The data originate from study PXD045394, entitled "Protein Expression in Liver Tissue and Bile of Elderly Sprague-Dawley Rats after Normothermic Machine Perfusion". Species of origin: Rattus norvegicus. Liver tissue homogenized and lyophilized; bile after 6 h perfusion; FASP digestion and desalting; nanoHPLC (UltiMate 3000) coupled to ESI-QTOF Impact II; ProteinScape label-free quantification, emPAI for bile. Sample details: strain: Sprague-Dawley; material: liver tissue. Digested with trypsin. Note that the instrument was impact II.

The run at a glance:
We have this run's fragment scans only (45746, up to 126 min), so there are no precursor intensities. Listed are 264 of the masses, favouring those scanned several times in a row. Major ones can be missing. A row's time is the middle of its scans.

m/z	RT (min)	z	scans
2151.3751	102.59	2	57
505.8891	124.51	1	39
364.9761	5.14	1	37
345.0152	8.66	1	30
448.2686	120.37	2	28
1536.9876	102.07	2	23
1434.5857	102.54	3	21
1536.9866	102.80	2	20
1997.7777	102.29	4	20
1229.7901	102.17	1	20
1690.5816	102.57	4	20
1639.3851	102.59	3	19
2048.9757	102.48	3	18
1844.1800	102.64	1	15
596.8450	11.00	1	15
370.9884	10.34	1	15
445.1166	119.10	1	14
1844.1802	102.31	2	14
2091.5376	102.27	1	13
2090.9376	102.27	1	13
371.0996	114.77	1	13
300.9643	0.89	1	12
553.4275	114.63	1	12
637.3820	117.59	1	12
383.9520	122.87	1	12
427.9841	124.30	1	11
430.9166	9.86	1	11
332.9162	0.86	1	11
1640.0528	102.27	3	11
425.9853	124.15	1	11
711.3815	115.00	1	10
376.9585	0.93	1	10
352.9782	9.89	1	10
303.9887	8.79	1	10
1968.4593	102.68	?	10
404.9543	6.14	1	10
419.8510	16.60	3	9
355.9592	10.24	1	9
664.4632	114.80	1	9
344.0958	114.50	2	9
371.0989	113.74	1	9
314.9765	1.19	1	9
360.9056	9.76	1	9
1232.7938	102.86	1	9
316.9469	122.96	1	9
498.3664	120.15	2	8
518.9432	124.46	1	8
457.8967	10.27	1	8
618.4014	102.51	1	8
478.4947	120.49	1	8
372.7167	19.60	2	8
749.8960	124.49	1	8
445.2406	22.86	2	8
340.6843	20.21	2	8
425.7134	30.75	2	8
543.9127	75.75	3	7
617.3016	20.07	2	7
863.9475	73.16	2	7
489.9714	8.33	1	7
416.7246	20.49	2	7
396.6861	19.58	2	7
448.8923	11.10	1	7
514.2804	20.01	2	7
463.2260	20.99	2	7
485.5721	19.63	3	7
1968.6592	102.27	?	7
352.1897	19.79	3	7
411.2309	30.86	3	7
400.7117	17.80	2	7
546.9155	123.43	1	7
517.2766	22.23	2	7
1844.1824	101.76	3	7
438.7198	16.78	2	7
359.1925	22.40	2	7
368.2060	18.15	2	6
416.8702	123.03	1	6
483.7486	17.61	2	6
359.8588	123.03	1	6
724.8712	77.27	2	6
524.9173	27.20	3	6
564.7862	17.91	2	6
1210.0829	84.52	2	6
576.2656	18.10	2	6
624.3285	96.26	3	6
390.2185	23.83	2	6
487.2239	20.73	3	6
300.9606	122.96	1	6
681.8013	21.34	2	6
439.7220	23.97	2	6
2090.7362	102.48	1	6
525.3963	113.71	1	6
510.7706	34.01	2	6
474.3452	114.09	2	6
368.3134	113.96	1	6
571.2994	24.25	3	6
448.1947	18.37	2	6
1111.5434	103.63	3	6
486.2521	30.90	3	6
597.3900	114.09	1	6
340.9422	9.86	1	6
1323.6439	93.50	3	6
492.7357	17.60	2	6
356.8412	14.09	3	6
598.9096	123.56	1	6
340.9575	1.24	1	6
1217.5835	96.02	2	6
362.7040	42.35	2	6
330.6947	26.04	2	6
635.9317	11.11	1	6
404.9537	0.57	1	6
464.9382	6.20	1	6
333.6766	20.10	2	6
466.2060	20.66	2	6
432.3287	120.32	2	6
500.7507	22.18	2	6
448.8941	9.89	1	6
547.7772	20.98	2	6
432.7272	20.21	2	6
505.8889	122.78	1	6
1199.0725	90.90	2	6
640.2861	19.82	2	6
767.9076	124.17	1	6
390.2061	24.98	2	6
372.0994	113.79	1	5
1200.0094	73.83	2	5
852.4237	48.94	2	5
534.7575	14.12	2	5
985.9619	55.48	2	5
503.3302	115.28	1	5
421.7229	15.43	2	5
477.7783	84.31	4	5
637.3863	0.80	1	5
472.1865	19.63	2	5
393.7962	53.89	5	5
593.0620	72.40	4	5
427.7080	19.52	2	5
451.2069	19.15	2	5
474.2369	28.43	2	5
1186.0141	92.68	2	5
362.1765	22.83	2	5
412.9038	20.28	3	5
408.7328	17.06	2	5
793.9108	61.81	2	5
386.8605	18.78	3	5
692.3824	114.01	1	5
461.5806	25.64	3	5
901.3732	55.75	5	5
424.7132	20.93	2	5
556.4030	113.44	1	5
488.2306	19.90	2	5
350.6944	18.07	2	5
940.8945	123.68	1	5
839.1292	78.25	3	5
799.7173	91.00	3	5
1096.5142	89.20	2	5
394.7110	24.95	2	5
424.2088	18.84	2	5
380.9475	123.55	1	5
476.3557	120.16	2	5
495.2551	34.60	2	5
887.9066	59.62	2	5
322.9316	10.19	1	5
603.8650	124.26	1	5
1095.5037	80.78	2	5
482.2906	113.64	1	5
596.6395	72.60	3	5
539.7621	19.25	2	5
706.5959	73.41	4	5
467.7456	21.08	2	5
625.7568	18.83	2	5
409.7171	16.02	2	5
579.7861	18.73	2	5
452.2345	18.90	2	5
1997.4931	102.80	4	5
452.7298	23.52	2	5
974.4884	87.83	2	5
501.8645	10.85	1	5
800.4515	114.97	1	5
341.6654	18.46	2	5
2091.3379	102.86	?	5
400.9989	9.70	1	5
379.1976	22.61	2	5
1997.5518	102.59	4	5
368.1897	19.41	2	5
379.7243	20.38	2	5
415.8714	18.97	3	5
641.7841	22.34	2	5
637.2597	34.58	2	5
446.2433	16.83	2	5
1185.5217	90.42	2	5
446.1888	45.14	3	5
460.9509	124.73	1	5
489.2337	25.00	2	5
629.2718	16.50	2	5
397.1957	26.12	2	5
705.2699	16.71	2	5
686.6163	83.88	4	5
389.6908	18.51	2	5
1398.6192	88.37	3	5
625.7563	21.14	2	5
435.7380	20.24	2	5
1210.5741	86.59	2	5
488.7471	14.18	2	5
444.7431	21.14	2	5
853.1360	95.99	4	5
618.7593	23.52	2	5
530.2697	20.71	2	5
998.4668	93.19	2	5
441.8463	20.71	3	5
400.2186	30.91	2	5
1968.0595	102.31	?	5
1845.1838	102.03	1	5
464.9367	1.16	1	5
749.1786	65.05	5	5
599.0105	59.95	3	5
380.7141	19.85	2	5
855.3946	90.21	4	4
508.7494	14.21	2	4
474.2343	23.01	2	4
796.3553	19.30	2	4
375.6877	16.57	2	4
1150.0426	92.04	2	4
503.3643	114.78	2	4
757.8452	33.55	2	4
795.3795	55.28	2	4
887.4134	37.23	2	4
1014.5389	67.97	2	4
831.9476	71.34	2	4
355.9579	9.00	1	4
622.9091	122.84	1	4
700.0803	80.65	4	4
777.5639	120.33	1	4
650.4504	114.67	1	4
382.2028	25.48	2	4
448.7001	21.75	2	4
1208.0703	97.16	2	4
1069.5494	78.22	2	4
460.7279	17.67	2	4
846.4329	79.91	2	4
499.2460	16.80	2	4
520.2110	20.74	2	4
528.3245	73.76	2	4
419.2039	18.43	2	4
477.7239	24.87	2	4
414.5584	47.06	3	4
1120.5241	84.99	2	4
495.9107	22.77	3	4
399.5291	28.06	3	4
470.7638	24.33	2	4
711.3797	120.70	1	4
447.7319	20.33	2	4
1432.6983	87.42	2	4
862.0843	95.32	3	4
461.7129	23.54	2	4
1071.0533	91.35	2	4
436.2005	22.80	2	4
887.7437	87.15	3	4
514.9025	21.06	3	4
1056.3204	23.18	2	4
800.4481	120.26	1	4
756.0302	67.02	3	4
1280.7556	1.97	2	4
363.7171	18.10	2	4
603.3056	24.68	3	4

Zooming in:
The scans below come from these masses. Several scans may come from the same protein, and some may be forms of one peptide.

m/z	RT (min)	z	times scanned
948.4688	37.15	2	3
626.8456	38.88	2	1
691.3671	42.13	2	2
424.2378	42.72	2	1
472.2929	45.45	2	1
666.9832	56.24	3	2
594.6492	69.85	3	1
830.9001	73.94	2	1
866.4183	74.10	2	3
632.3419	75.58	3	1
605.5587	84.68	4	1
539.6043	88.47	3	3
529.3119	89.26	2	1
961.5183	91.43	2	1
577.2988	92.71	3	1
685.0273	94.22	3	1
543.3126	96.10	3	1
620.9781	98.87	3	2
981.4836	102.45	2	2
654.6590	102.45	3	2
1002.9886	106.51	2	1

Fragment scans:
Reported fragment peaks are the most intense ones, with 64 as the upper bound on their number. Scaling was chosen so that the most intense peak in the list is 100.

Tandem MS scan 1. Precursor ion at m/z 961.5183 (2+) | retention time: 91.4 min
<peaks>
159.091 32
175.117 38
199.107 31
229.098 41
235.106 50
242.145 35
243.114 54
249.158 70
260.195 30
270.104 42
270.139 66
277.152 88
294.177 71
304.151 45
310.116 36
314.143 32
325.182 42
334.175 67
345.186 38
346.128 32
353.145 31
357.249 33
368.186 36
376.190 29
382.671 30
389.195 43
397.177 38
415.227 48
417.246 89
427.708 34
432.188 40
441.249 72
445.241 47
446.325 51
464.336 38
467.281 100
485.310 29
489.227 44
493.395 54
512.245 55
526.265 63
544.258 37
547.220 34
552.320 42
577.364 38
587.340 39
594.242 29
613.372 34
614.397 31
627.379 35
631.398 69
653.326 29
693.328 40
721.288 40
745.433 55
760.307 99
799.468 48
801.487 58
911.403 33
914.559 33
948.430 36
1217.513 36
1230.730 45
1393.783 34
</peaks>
Likeliest peptide: GGSSGALYGLFLTAAAQPLK
Certainty: more likely than not, 70%
Lower-ranked matches: none
Matched peaks: b7-H2O = 512.245; y8 = 799.468; b8 = 693.328; y6 = 627.379; y3 = 357.249; y2 = 260.195; y4 = 485.310

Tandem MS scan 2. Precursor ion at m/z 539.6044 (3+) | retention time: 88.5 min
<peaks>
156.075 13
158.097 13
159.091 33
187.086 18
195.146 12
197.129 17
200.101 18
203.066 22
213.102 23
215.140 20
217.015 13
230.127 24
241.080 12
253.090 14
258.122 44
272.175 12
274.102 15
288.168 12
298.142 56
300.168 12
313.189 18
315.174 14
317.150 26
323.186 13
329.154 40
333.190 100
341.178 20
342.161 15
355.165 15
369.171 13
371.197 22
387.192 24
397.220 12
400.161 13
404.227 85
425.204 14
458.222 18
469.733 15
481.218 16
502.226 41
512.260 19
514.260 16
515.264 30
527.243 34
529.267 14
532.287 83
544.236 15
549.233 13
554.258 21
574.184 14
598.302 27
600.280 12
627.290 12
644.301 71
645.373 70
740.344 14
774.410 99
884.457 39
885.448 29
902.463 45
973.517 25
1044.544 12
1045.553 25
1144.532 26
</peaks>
Likeliest peptide: DSLWAAAQELQAWK
Certainty: almost certain, 99%
Lower-ranked matches: none
Matched peaks: y2 = 333.190; y6 = 774.410; y3 = 404.227; y4 = 532.287; b6 = 644.301; y5 = 645.373; b3-H2O = 298.142; y7 = 902.463; int(WA) = 258.122; b4 = 502.226; y7-H2O = 884.457; imm W = 159.091; y4-NH3 = 515.264; y7-NH3 = 885.448; y8 = 973.517; int(WA-CO) = 230.127; b2 = 203.066; int(AQ) = 200.101; y9-NH3++ = 514.260; y5++ = 323.186; int(LW) = 300.168; int(LW-CO) = 272.175; y9 = 1044.544

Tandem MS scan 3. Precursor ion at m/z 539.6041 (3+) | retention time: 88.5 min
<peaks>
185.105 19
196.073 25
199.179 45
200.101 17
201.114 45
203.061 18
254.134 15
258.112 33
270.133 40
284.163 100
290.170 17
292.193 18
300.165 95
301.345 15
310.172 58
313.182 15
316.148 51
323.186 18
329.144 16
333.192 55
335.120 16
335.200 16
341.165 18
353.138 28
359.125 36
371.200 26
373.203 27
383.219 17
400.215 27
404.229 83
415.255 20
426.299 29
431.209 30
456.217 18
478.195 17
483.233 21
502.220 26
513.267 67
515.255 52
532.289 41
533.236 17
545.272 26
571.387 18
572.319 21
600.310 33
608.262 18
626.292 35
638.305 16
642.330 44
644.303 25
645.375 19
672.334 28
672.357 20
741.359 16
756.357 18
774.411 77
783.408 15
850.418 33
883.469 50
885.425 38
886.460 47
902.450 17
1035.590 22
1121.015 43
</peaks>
The same precursor as scan 2 and at about the same time. Recurring here: that scan's b4, b6, y2, y3, y4, y5, y5++ and y6.
Likeliest peptide: DSLWAAAQELQAWK
Certainty: almost certain, 99%
Lower-ranked matches: none
Matched peaks: y3 = 404.229; y6 = 774.411; y2 = 333.192; y4-NH3 = 515.255; b3 = 316.148; y11-H2O++ = 642.330; y4 = 532.289; b6-H2O = 626.292; b4 = 502.220; b6 = 644.303; y5 = 645.375; y5++ = 323.186; int(AQE) = 329.144

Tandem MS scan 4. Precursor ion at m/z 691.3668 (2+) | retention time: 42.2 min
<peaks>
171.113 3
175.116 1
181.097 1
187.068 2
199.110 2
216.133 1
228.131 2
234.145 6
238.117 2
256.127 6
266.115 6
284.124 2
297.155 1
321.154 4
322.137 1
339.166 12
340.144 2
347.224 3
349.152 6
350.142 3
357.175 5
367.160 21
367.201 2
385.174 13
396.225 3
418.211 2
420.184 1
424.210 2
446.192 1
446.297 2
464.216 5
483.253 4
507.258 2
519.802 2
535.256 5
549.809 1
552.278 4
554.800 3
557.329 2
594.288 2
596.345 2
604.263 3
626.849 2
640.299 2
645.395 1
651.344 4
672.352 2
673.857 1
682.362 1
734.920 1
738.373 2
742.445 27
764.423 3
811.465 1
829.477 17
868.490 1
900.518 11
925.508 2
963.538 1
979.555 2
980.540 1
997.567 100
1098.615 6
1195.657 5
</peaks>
Likeliest peptide: EGPTPASPAQVLSK
Certainty: almost certain, 99%
Lower-ranked matches: none
Matched peaks: y10 = 997.567; y7 = 742.445; b4-H2O = 367.160; y8 = 829.477; b4 = 385.174; y9 = 900.518; a3 = 256.127; y2 = 234.145; y11 = 1098.615; b3-H2O = 266.115; b5-H2O = 464.216; a4 = 357.175; b6-H2O = 535.256; y12 = 1195.657; int(PASPAQ) = 552.278; y3 = 347.224; int(PAQV) = 396.225; y4 = 446.297; b2 = 187.068; y10-H2O = 979.555; y5-NH3 = 557.329; y13++ = 626.849; b7 = 640.299; b3 = 284.124; y6 = 645.395; prec-H2O++ = 682.362; int(PAQ) = 297.155; y10-NH3 = 980.540; y8-H2O = 811.465; y2-H2O = 216.133; y11++ = 549.809

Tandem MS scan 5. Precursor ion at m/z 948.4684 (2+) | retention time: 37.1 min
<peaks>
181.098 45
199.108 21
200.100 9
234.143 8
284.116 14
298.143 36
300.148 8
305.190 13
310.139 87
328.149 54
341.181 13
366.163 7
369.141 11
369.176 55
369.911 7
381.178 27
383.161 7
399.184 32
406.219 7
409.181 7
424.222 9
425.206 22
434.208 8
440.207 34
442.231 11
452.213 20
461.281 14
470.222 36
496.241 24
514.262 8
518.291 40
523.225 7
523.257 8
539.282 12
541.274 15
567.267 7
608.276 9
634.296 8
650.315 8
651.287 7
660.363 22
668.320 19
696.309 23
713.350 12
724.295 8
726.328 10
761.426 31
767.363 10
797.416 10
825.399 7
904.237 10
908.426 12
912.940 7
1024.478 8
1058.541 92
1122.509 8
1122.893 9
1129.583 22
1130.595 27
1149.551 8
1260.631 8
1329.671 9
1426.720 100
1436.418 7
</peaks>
Likeliest peptide: AAPTEPAEAPEATAAGGVASK
Certainty: almost certain, 99%
Lower-ranked matches: none
Matched peaks: y16 = 1426.720; y12 = 1058.541; int(PTE-H2O) = 310.139; int(PAEA) = 369.176; int(PTE) = 328.149; y6 = 518.291; b5 = 470.222; int(APTE) = 399.184; y9 = 761.426; y13 isotope = 1130.595; int(PTEPA) = 496.241; y13 = 1129.583; y8 = 660.363; b5-H2O = 452.213; y5 = 461.281; b4 = 341.181; a6 = 539.282; a5 = 442.231; b8 = 767.363; y15 = 1329.671; y2 = 234.143; b6 = 567.267; y20++ = 912.940

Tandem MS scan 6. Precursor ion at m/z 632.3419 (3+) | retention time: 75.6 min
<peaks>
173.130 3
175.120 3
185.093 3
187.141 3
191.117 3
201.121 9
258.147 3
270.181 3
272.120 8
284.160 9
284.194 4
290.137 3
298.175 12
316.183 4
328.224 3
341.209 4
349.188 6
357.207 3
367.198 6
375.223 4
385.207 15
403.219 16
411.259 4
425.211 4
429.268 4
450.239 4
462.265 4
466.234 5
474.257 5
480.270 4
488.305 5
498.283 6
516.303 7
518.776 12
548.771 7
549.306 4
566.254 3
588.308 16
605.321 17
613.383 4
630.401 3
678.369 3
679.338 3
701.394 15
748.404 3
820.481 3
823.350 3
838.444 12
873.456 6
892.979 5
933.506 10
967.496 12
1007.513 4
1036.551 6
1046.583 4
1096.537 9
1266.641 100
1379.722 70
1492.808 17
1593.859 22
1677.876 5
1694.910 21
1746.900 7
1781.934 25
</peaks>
Likeliest peptide: ISTTLIGLEEHLNALDR
Certainty: almost certain, 99%
Lower-ranked matches: none
Matched peaks: y11 = 1266.641; y12 = 1379.722; y16 = 1781.934; y14 = 1593.859; y15 = 1694.910; y10++ = 605.321; b14 = 1492.808; b4 = 403.219; y5 = 588.308; b4-H2O = 385.207; y6 = 701.394; y7 = 838.444; y8 = 967.496; y9 = 1096.537; b2 = 201.121; b3-H2O = 284.160; y9++ = 548.771; b5 = 516.303; y15-NH3 = 1677.876; a5 = 488.305; int(TTLI) = 429.268; a4 = 375.223; int(TLI) = 328.224; a2 = 173.130; int(STT) = 290.137; y1 = 175.120

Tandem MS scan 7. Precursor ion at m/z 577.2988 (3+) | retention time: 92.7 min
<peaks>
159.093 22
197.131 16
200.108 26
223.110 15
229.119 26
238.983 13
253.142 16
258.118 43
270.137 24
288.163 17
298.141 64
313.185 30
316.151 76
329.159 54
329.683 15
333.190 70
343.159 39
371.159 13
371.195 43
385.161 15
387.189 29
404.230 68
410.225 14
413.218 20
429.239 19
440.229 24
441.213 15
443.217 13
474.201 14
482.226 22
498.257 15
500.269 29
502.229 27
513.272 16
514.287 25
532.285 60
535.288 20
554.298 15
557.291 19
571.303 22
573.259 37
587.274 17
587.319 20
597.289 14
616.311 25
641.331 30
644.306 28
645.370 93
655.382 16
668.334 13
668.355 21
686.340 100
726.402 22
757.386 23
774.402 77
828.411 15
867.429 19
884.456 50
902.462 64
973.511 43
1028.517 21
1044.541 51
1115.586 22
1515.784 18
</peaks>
Compared with scan 2, this peptide measures about 113.08 Da heavier. Recurring here: that scan's y2, y3, y4, y5, y6, y7, y8 and y9. Moved by the same mass: that scan's b2 to 316.151 (b3 here), b6 to 757.386 (b7 here).
Likeliest peptide: LDSLWAAAQELQAWK
Certainty: almost certain, 99%
Lower-ranked matches: none
Matched peaks: b6 = 686.340; y5 = 645.370; y6 = 774.402; b3 = 316.151; y2 = 333.190; y3 = 404.230; y7 = 902.462; b3-H2O = 298.141; y4 = 532.285; int(WAA) = 329.159; y9 = 1044.541; y7-H2O = 884.456; y8 = 973.511; int(LQA) = 313.185; int(DSLW) = 502.229; b2 = 229.119; b7 = 757.386; prec-H2O+++ = 571.303; imm W = 159.093; y10 = 1115.586; b4 = 429.239; b8 = 828.411; b6-H2O = 668.334

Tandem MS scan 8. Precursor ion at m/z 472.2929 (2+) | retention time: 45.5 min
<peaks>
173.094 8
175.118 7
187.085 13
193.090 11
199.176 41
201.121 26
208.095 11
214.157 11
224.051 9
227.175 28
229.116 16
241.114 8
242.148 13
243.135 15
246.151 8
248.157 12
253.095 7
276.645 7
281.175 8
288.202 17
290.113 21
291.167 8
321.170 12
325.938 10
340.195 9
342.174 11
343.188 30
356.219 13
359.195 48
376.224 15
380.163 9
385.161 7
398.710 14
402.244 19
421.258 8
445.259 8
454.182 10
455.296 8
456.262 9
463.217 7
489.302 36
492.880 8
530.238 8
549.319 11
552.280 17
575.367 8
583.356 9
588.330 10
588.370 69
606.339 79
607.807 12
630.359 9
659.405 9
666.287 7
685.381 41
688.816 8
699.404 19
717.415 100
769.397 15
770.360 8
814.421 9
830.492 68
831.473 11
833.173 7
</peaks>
Likeliest peptide: ILEVLQTK
Certainty: almost certain, 99%
Lower-ranked matches: none
Matched peaks: y6 = 717.415; y5 = 588.370; y7 = 830.492; y3-NH3 = 359.195; y4 = 489.302; b2 = 227.175; y6-H2O = 699.404; y3 = 376.224; b3 = 356.219; y2 = 248.157; b4 = 455.296

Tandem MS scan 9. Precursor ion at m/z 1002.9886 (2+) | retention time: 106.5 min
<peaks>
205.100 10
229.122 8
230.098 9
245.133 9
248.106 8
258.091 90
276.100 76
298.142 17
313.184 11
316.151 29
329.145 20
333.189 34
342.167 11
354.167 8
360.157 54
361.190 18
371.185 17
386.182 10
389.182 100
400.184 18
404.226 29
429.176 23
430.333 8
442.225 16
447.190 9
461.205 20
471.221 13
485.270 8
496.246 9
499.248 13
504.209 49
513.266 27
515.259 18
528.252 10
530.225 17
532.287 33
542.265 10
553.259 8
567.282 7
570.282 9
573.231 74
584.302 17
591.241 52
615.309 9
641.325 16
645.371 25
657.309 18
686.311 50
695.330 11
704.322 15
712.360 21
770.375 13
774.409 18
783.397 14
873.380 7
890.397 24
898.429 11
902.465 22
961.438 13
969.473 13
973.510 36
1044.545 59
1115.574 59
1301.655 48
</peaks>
Compared with scan 7, this peptide measures about 275.09 Da heavier. Shared peaks include scan 7's y3, y4, y5, y6, y7, y8, y9 and y10. Shifted by that mass: that scan's b2 to 504.209 (b4 here), b3 to 591.241 (b5 here), b4 to 704.322 (b6 here), b6 to 961.438 (b8 here).
Likeliest peptide: (carb)-TMLDSLWAAAQELQAWK
Certainty: highly likely, 90%
Lower-ranked matches: none
Matched peaks: b3 = 389.182; b2-H2O = 258.091; b2 = 276.100; b5-H2O = 573.231; y10 = 1115.574; y9 = 1044.545; int(MLD) = 360.157; b5 = 591.241; b6-H2O = 686.311; b4 = 504.209; y11 = 1301.655; y8 = 973.510; y2 = 333.189; y4 = 532.287; y3 = 404.226; y5 = 645.371; b7 = 890.397; y7 = 902.465; int(AQE) = 329.145; y6 = 774.409; a3 = 361.190; y4-NH3 = 515.259; int(AQEL) = 442.225; b6 = 704.322; int(QELQ) = 499.248; b8 = 961.438; int(LQA) = 313.184; int(QAW) = 386.182; int(MLDS) = 447.190; a2 = 248.106

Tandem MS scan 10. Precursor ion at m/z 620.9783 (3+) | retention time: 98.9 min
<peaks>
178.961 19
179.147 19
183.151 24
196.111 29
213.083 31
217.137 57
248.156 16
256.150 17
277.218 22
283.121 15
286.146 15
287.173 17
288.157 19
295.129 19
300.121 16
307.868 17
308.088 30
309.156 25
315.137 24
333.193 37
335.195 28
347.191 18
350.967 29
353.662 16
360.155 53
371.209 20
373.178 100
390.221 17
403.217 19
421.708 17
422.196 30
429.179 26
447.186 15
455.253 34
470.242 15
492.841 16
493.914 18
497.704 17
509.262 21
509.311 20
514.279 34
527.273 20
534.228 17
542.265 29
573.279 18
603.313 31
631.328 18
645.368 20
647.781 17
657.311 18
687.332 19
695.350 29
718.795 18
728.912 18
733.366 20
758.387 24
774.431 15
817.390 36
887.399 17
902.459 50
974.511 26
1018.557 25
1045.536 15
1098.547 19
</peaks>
Against scan 7, the neutral mass is about 131.04 Da heavier. Recurring here: scan 7's y2, y5 and y7. Shifted by that mass: that scan's b2 to 360.155 (b3 here), b3 to 447.186 (b4 here), b6 to 817.390 (b7 here).
Likeliest peptide: MLDSLWAAAQELQAWK
Certainty: more likely than not, 65%
Lower-ranked matches: none
Matched peaks: a2 = 217.137; b3 = 360.155; y7 = 902.459; y2 = 333.193; b7 = 817.390; b5-H2O = 542.265; b4-H2O = 429.179; y5 = 645.368; y10-NH3 = 1098.547; b4 = 447.186

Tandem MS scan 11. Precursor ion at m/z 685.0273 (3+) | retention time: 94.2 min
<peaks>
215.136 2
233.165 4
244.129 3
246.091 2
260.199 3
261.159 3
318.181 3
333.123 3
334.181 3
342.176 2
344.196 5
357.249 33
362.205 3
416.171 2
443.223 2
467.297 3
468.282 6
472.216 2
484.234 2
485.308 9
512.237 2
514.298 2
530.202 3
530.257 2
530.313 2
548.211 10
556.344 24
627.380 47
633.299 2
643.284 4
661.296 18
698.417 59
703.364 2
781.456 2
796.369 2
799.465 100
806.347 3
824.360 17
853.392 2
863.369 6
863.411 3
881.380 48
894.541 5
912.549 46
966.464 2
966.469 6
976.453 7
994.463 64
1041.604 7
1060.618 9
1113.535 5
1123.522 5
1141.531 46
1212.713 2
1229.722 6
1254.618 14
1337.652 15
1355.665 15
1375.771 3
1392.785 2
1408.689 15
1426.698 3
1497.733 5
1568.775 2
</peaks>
Likeliest peptide: MGGSSGALYGLFLTAAAQPLK
Certainty: almost certain, 98%
Lower-ranked matches: none
Matched peaks: y8 = 799.465; b11 = 994.463; y7 = 698.417; b10 = 881.380; y6 = 627.380; y9 = 912.549; b12 = 1141.531; y3 = 357.249; y5 = 556.344; b8 = 661.296; b9 = 824.360; b15-H2O = 1408.689; b14 = 1355.665; b14-H2O = 1337.652; b13 = 1254.618; b7 = 548.211; y4 = 485.308; b11-H2O = 976.453; y10-H2O = 1041.604; b10-H2O = 863.369; y4-NH3 = 468.282; a11 = 966.469; y12 = 1229.722; b12-H2O = 1123.522; b16 = 1497.733; a12 = 1113.535; y9-H2O = 894.541; int(FLT-H2O) = 344.196; int(LF-CO) = 233.165; b8-H2O = 643.284; b7-H2O = 530.202; b9-H2O = 806.347; int(LF) = 261.159; b4 = 333.123; b15 = 1426.698; y2 = 260.199; int(GLF) = 318.181; int(TAA) = 244.129; int(FLT) = 362.205; y4-H2O = 467.297; y13-NH3 = 1375.771; y13 = 1392.785; b17 = 1568.775; b3 = 246.091; y10++ = 530.313; a9 = 796.369; a8 = 633.299; int(LT) = 215.136; y8-H2O = 781.456; int(AAAQ) = 342.176

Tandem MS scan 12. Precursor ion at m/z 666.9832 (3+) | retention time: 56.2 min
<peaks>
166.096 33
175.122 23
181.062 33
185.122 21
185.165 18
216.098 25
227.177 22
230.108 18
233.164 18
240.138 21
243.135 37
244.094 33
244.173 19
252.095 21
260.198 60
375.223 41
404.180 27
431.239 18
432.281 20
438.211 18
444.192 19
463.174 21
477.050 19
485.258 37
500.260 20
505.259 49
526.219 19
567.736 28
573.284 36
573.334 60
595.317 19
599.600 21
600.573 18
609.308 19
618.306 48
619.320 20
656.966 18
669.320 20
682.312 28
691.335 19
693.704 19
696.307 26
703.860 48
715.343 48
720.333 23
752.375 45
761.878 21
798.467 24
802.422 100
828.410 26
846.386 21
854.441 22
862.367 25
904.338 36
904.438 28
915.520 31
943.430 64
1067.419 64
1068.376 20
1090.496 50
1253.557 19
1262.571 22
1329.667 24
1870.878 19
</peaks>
Likeliest peptide: QDAYDGRDYIALNEDLK
Certainty: almost certain, 99%
Lower-ranked matches: none
Matched peaks: y7 = 802.422; b9-NH3 = 1067.419; y2 = 260.198; y5 = 618.306; y12++ = 703.860; y13-H2O++ = 752.375; y3 = 375.223; b8-NH3 = 904.338; b2 = 244.094; y8 = 915.520; b12-H2O++ = 682.312; a2 = 216.098; b12++ = 691.335; y16 = 1870.878

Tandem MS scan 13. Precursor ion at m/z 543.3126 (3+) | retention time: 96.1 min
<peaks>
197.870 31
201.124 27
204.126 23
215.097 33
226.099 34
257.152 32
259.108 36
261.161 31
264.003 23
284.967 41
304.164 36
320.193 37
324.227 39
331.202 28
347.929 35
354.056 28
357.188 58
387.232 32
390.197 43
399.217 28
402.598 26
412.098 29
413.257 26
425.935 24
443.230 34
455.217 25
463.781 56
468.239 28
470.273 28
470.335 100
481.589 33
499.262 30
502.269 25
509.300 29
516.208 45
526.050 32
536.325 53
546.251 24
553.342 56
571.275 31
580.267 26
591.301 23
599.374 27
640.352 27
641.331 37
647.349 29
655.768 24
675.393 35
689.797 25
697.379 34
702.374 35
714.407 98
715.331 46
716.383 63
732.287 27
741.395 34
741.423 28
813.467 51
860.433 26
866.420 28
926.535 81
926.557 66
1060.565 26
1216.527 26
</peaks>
Likeliest peptide: GVSLTLMLVDEPLLK
Certainty: highly likely, 90%
Lower-ranked matches: none
Matched peaks: y4 = 470.335; y6 = 714.407; y8 = 926.557; y8++ = 463.781; b6-H2O = 553.342; y7 = 813.467; int(PLL) = 324.227; b7 = 702.374; y6-NH3 = 697.379; y5 = 599.374

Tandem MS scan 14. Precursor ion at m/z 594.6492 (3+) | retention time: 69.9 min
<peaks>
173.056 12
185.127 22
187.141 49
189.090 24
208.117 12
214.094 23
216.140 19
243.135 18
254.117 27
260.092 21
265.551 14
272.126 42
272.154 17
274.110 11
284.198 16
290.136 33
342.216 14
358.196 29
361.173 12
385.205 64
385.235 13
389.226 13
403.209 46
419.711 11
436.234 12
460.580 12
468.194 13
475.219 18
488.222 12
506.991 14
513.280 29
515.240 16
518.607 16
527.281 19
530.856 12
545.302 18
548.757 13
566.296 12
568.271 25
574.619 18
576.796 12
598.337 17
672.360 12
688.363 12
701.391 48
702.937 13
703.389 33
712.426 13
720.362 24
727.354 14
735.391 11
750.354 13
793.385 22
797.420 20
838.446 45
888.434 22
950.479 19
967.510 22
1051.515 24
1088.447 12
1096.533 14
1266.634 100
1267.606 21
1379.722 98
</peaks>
Compared with scan 6, this peptide measures about 113.08 Da lighter. The peaks in common include scan 6's y6, y7, y8, y9 and y11. Moved by the same mass: that scan's b4 to 290.136 (b3 here), b14 to 1379.722 (b13 here).
Likeliest peptide: STTLIGLEEHLNALDR
Certainty: almost certain, 99%
Lower-ranked matches: none
Matched peaks: y11 = 1266.634; b13 = 1379.722; b4-H2O = 385.205; y6 = 701.391; y7 = 838.446; b3-H2O = 272.126; b3 = 290.136; b2 = 189.090; y8 = 967.510; y14++ = 797.420; y8-NH3 = 950.479; int(LIG) = 284.198; y9 = 1096.533

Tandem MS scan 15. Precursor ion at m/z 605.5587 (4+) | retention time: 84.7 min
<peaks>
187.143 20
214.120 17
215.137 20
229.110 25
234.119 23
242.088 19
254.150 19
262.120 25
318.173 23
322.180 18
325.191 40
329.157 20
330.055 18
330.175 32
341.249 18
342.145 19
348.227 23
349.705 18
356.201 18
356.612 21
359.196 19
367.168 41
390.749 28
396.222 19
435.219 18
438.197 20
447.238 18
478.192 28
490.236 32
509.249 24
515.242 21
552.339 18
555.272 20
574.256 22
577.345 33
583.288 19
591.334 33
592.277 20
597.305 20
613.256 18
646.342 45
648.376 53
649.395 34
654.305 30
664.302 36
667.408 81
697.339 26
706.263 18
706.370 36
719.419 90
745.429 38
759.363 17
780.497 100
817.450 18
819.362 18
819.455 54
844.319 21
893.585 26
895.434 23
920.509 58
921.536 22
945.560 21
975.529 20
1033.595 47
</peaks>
Likeliest peptide: ASYISSAQLDQPDPGAVAAAAIFR
Certainty: about even, 60%
Lower-ranked matches: none
Matched peaks: y7 = 719.419; y6 = 648.376; y5 = 577.345; b4 = 435.219

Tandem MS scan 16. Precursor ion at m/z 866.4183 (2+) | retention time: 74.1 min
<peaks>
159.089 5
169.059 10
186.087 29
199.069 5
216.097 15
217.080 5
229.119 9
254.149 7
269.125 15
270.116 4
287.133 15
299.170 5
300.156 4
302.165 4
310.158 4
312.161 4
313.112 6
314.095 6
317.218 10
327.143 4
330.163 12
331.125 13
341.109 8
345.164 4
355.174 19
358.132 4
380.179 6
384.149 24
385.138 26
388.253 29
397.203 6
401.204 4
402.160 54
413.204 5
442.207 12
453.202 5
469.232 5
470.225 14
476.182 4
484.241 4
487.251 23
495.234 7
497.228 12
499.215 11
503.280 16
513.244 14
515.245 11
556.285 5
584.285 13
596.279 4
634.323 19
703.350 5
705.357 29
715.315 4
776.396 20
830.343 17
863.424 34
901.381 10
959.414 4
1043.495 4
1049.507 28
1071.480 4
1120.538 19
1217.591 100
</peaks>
Likeliest peptide: ANTDLPAWSAAMDAGLK
Certainty: almost certain, 99%
Lower-ranked matches: none
Matched peaks: y12 = 1217.591; b4 = 402.160; y9 = 863.424; y7 = 705.357; y4 = 388.253; b2 = 186.087; y10 = 1049.507; b4-NH3 = 385.138; b4-H2O = 384.149; a5 = 487.251; y8 = 776.396; y6 = 634.323; int(PAW) = 355.174; y11 = 1120.538; y5 = 503.280; b3-H2O = 269.125; b3 = 287.133; int(NT) = 216.097; int(PAWSA) = 513.244; int(NTD) = 331.125; b5-H2O = 497.228; int(TDL) = 330.163; int(PAWS) = 442.207; b5 = 515.245; y3 = 317.218; b2-NH3 = 169.059; int(DL) = 229.119; int(NTD-H2O) = 313.112; int(DLPA) = 397.203; imm W = 159.089; int(TD) = 217.080; int(TD-H2O) = 199.069

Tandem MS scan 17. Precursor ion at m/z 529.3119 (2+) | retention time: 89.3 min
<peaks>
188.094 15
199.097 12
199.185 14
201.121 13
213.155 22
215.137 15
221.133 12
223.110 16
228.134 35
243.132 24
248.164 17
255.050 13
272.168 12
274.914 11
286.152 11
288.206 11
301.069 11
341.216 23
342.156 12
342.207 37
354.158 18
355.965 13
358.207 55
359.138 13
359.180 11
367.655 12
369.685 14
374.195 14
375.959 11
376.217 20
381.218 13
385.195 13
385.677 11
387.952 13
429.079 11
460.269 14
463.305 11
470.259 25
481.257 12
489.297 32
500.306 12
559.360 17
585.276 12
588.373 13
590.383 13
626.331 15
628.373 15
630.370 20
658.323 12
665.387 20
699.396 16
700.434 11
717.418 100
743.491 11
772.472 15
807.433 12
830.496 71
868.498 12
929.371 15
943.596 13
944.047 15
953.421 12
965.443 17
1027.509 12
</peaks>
Against scan 8, the neutral mass is about 114.04 Da heavier. Recurring here: that scan's y2, y3, y4, y5, y6 and y7. Moved by the same mass: that scan's b2 to 341.216 (b3 here), b3 to 470.259 (b4 here).
Likeliest peptide: (carb)-AILEVLQTK
Certainty: highly likely, 90%
Lower-ranked matches: none
Matched peaks: y6 = 717.418; y7 = 830.496; y3-H2O = 358.207; b2 = 228.134; y4 = 489.297; b4 = 470.259; b3 = 341.216; y3 = 376.217; y2 = 248.164; y6-H2O = 699.396; y5 = 588.373; y8 = 943.596

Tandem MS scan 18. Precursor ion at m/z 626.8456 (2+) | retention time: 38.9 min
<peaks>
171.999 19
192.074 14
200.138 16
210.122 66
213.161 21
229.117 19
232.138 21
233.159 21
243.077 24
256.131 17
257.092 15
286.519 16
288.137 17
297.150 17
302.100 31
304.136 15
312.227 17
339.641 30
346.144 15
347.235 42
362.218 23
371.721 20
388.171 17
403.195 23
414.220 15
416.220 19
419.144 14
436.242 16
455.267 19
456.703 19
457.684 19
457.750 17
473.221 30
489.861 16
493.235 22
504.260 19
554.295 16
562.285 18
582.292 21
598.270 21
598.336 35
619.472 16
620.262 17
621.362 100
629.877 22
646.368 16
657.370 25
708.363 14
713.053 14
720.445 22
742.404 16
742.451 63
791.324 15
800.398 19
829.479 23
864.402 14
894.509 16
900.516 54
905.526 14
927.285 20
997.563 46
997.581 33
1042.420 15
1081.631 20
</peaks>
Against scan 4, the neutral mass is about 129.04 Da lighter. Shared peaks include that scan's y7, y8, y9 and y10. Shifted by that mass: scan 4's b4 to 256.131 (b3 here).
Likeliest peptide: GPTPASPAQVLSK
Certainty: almost certain, 99%
Lower-ranked matches: none
Matched peaks: y7 = 742.451; y9 = 900.516; y10 = 997.563; y3 = 347.235; y12++ = 598.336; y8 = 829.479; b6-H2O = 493.235; y7++ = 371.721; b3 = 256.131

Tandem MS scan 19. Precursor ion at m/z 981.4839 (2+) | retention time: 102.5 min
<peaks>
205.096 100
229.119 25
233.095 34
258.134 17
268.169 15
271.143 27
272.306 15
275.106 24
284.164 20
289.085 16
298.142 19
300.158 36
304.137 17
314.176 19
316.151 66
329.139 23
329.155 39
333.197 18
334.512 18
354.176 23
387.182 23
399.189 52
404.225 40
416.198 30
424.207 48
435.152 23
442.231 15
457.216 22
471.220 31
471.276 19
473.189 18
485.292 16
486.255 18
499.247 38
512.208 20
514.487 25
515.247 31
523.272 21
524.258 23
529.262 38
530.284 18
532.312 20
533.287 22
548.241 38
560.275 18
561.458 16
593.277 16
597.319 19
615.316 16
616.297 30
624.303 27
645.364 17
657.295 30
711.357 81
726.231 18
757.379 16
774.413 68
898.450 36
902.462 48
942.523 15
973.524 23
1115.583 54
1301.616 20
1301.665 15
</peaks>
Against scan 9, this peptide measures about 43.01 Da lighter. The peaks in common include that scan's y2, y3, y5, y6, y7, y8, y10 and y11. Shifted by that mass: scan 9's b2 to 233.095, b5 to 548.241.
Likeliest peptide: TMLDSLWAAAQELQAWK
Certainty: almost certain, 99%
Lower-ranked matches: none
Matched peaks: y6 = 774.413; int(LDS) = 316.151; y10 = 1115.583; y7 = 902.462; y3 = 404.225; int(QELQ) = 499.247; b5 = 548.241; b2 = 233.095; y8 = 973.524; int(LDS-H2O) = 298.142; y2 = 333.197; y5 = 645.364; y6-NH3 = 757.379; y11 = 1301.665; int(AQEL) = 442.231

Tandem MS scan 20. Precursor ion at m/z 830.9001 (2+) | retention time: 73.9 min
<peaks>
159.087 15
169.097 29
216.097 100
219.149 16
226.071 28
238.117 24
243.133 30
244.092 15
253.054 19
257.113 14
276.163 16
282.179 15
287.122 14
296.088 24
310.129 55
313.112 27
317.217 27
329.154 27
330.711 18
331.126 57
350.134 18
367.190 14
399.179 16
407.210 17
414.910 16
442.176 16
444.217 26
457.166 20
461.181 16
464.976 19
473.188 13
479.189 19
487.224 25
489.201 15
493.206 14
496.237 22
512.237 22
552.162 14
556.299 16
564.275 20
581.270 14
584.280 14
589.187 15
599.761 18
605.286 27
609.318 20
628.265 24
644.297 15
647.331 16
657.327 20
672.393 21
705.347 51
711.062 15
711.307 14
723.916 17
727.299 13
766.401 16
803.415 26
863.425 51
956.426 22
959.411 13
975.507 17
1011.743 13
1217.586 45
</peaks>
Relative to scan 16, the neutral mass is about 71.04 Da lighter. Recurring here: that scan's y3, y7, y9 and y12. Moved by the same mass: that scan's b3 to 216.097 (b2 here), b4 to 331.126 (b3 here), b5 to 444.217 (b4 here).
Likeliest peptide: NTDLPAWSAAMDAGLK
Certainty: about even, 60%
Lower-ranked matches: none
Matched peaks: b2 = 216.097; b3 = 331.126; y7 = 705.347; y9 = 863.425; y12 = 1217.586; y3 = 317.217; b3-H2O = 313.112; b4 = 444.217; y13-NH3++ = 657.327; int(LPA) = 282.179; int(DAG) = 244.092; int(PAWSAA) = 584.280

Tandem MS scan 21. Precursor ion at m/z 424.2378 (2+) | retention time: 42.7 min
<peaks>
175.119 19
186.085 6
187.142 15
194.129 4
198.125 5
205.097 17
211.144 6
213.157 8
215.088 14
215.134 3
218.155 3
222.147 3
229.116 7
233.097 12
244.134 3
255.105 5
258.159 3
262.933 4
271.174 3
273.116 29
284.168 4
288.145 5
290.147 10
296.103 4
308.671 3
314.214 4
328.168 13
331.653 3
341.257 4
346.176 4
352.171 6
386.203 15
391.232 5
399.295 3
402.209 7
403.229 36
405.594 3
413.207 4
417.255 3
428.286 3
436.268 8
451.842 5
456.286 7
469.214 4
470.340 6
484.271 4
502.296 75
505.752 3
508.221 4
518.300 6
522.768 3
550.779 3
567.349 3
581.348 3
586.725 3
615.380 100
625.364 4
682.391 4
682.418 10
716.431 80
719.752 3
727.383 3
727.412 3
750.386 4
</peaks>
Likeliest peptide: MTLVLDR
Certainty: almost certain, 99%
Lower-ranked matches: none
Matched peaks: y5 = 615.380; y6 = 716.431; y4 = 502.296; y3 = 403.229; y2-NH3 = 273.116; y1 = 175.119; a2 = 205.097; y3-NH3 = 386.203; b2-H2O = 215.088; b3-H2O = 328.168; b2 = 233.097; y2 = 290.147; int(LD) = 229.116; b3 = 346.176

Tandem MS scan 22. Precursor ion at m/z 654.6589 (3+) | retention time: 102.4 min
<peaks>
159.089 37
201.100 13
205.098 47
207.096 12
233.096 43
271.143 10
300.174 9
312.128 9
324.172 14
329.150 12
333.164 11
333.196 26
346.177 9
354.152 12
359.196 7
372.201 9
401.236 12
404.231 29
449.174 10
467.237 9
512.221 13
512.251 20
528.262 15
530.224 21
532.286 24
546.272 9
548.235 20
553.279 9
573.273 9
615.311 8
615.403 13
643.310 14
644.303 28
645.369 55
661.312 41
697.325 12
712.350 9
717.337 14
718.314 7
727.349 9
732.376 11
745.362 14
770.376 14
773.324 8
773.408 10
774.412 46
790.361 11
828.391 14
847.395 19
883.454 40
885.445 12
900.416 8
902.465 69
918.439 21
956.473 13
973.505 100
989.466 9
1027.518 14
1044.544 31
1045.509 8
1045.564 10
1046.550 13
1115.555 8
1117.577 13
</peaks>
The same neutral mass as scan 19, in a different charge state and at about the same time. Shared peaks include that scan's b2, b5, y2, y3, y5, y6, y7 and y8.
Likeliest peptide: TMLDSLWAAAQELQAWK
Certainty: almost certain, 99%
Lower-ranked matches: none
Matched peaks: y8 = 973.505; y7 = 902.465; y5 = 645.369; a2 = 205.098; y6 = 774.412; b2 = 233.096; b6 = 661.312; imm W = 159.089; y9 = 1044.544; y3 = 404.231; y2 = 333.196; y4 = 532.286; b8 = 918.439; b5-H2O = 530.224; b5 = 548.235; b7 = 847.395; b6-H2O = 643.310; y9-NH3 = 1027.518; y8-NH3 = 956.473; y7-NH3 = 885.445; b3 = 346.177; b9 = 989.466; b8-H2O = 900.416

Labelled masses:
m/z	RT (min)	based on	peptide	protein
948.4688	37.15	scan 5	AAPTEPAEAPEATAAGGVASK	Tkfc
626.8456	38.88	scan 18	GPTPASPAQVLSK	Tkfc
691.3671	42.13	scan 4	EGPTPASPAQVLSK	Tkfc
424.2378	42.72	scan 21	MTLVLDR	Tkfc
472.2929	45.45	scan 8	ILEVLQTK	Tkfc
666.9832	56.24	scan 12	QDAYDGRDYIALNEDLK	RT1 class I histocompatibility antigen, AA alpha chain (P16391)
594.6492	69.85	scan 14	STTLIGLEEHLNALDR	Tkfc
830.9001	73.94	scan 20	NTDLPAWSAAMDAGLK (uncertain)	Tkfc, if the peptide is right
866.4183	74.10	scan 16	ANTDLPAWSAAMDAGLK	Tkfc
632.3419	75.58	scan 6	ISTTLIGLEEHLNALDR	Tkfc
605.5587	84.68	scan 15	ASYISSAQLDQPDPGAVAAAAIFR (uncertain)	Tkfc, if the peptide is right
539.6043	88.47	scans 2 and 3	DSLWAAAQELQAWK	Tkfc
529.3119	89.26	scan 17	(carb)-AILEVLQTK	Tkfc
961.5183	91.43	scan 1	GGSSGALYGLFLTAAAQPLK (uncertain)	Tkfc, if the peptide is right
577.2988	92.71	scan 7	LDSLWAAAQELQAWK	Tkfc
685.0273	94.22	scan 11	MGGSSGALYGLFLTAAAQPLK	Tkfc
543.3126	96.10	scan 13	GVSLTLMLVDEPLLK	Tkfc
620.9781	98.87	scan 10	MLDSLWAAAQELQAWK (uncertain)	Tkfc, if the peptide is right
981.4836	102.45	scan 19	TMLDSLWAAAQELQAWK	Tkfc
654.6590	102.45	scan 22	TMLDSLWAAAQELQAWK	Tkfc
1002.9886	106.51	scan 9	(carb)-TMLDSLWAAAQELQAWK	Tkfc

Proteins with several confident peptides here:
- Scans 2, 3, 4, 5, 6, 7, 8, 9, 11, 13, 14, 16, 17, 18, 19, 21 and 22: 14 peptides of Triokinase/FMN cyclase (Tkfc, Q4KLZ6). These scans cover residues 311-325, 352-372, 374-397, 421-434, 443-480, 494-510 and 568-576 of its 578 residues. Scans 1, 10, 15 and 20 may belong here too.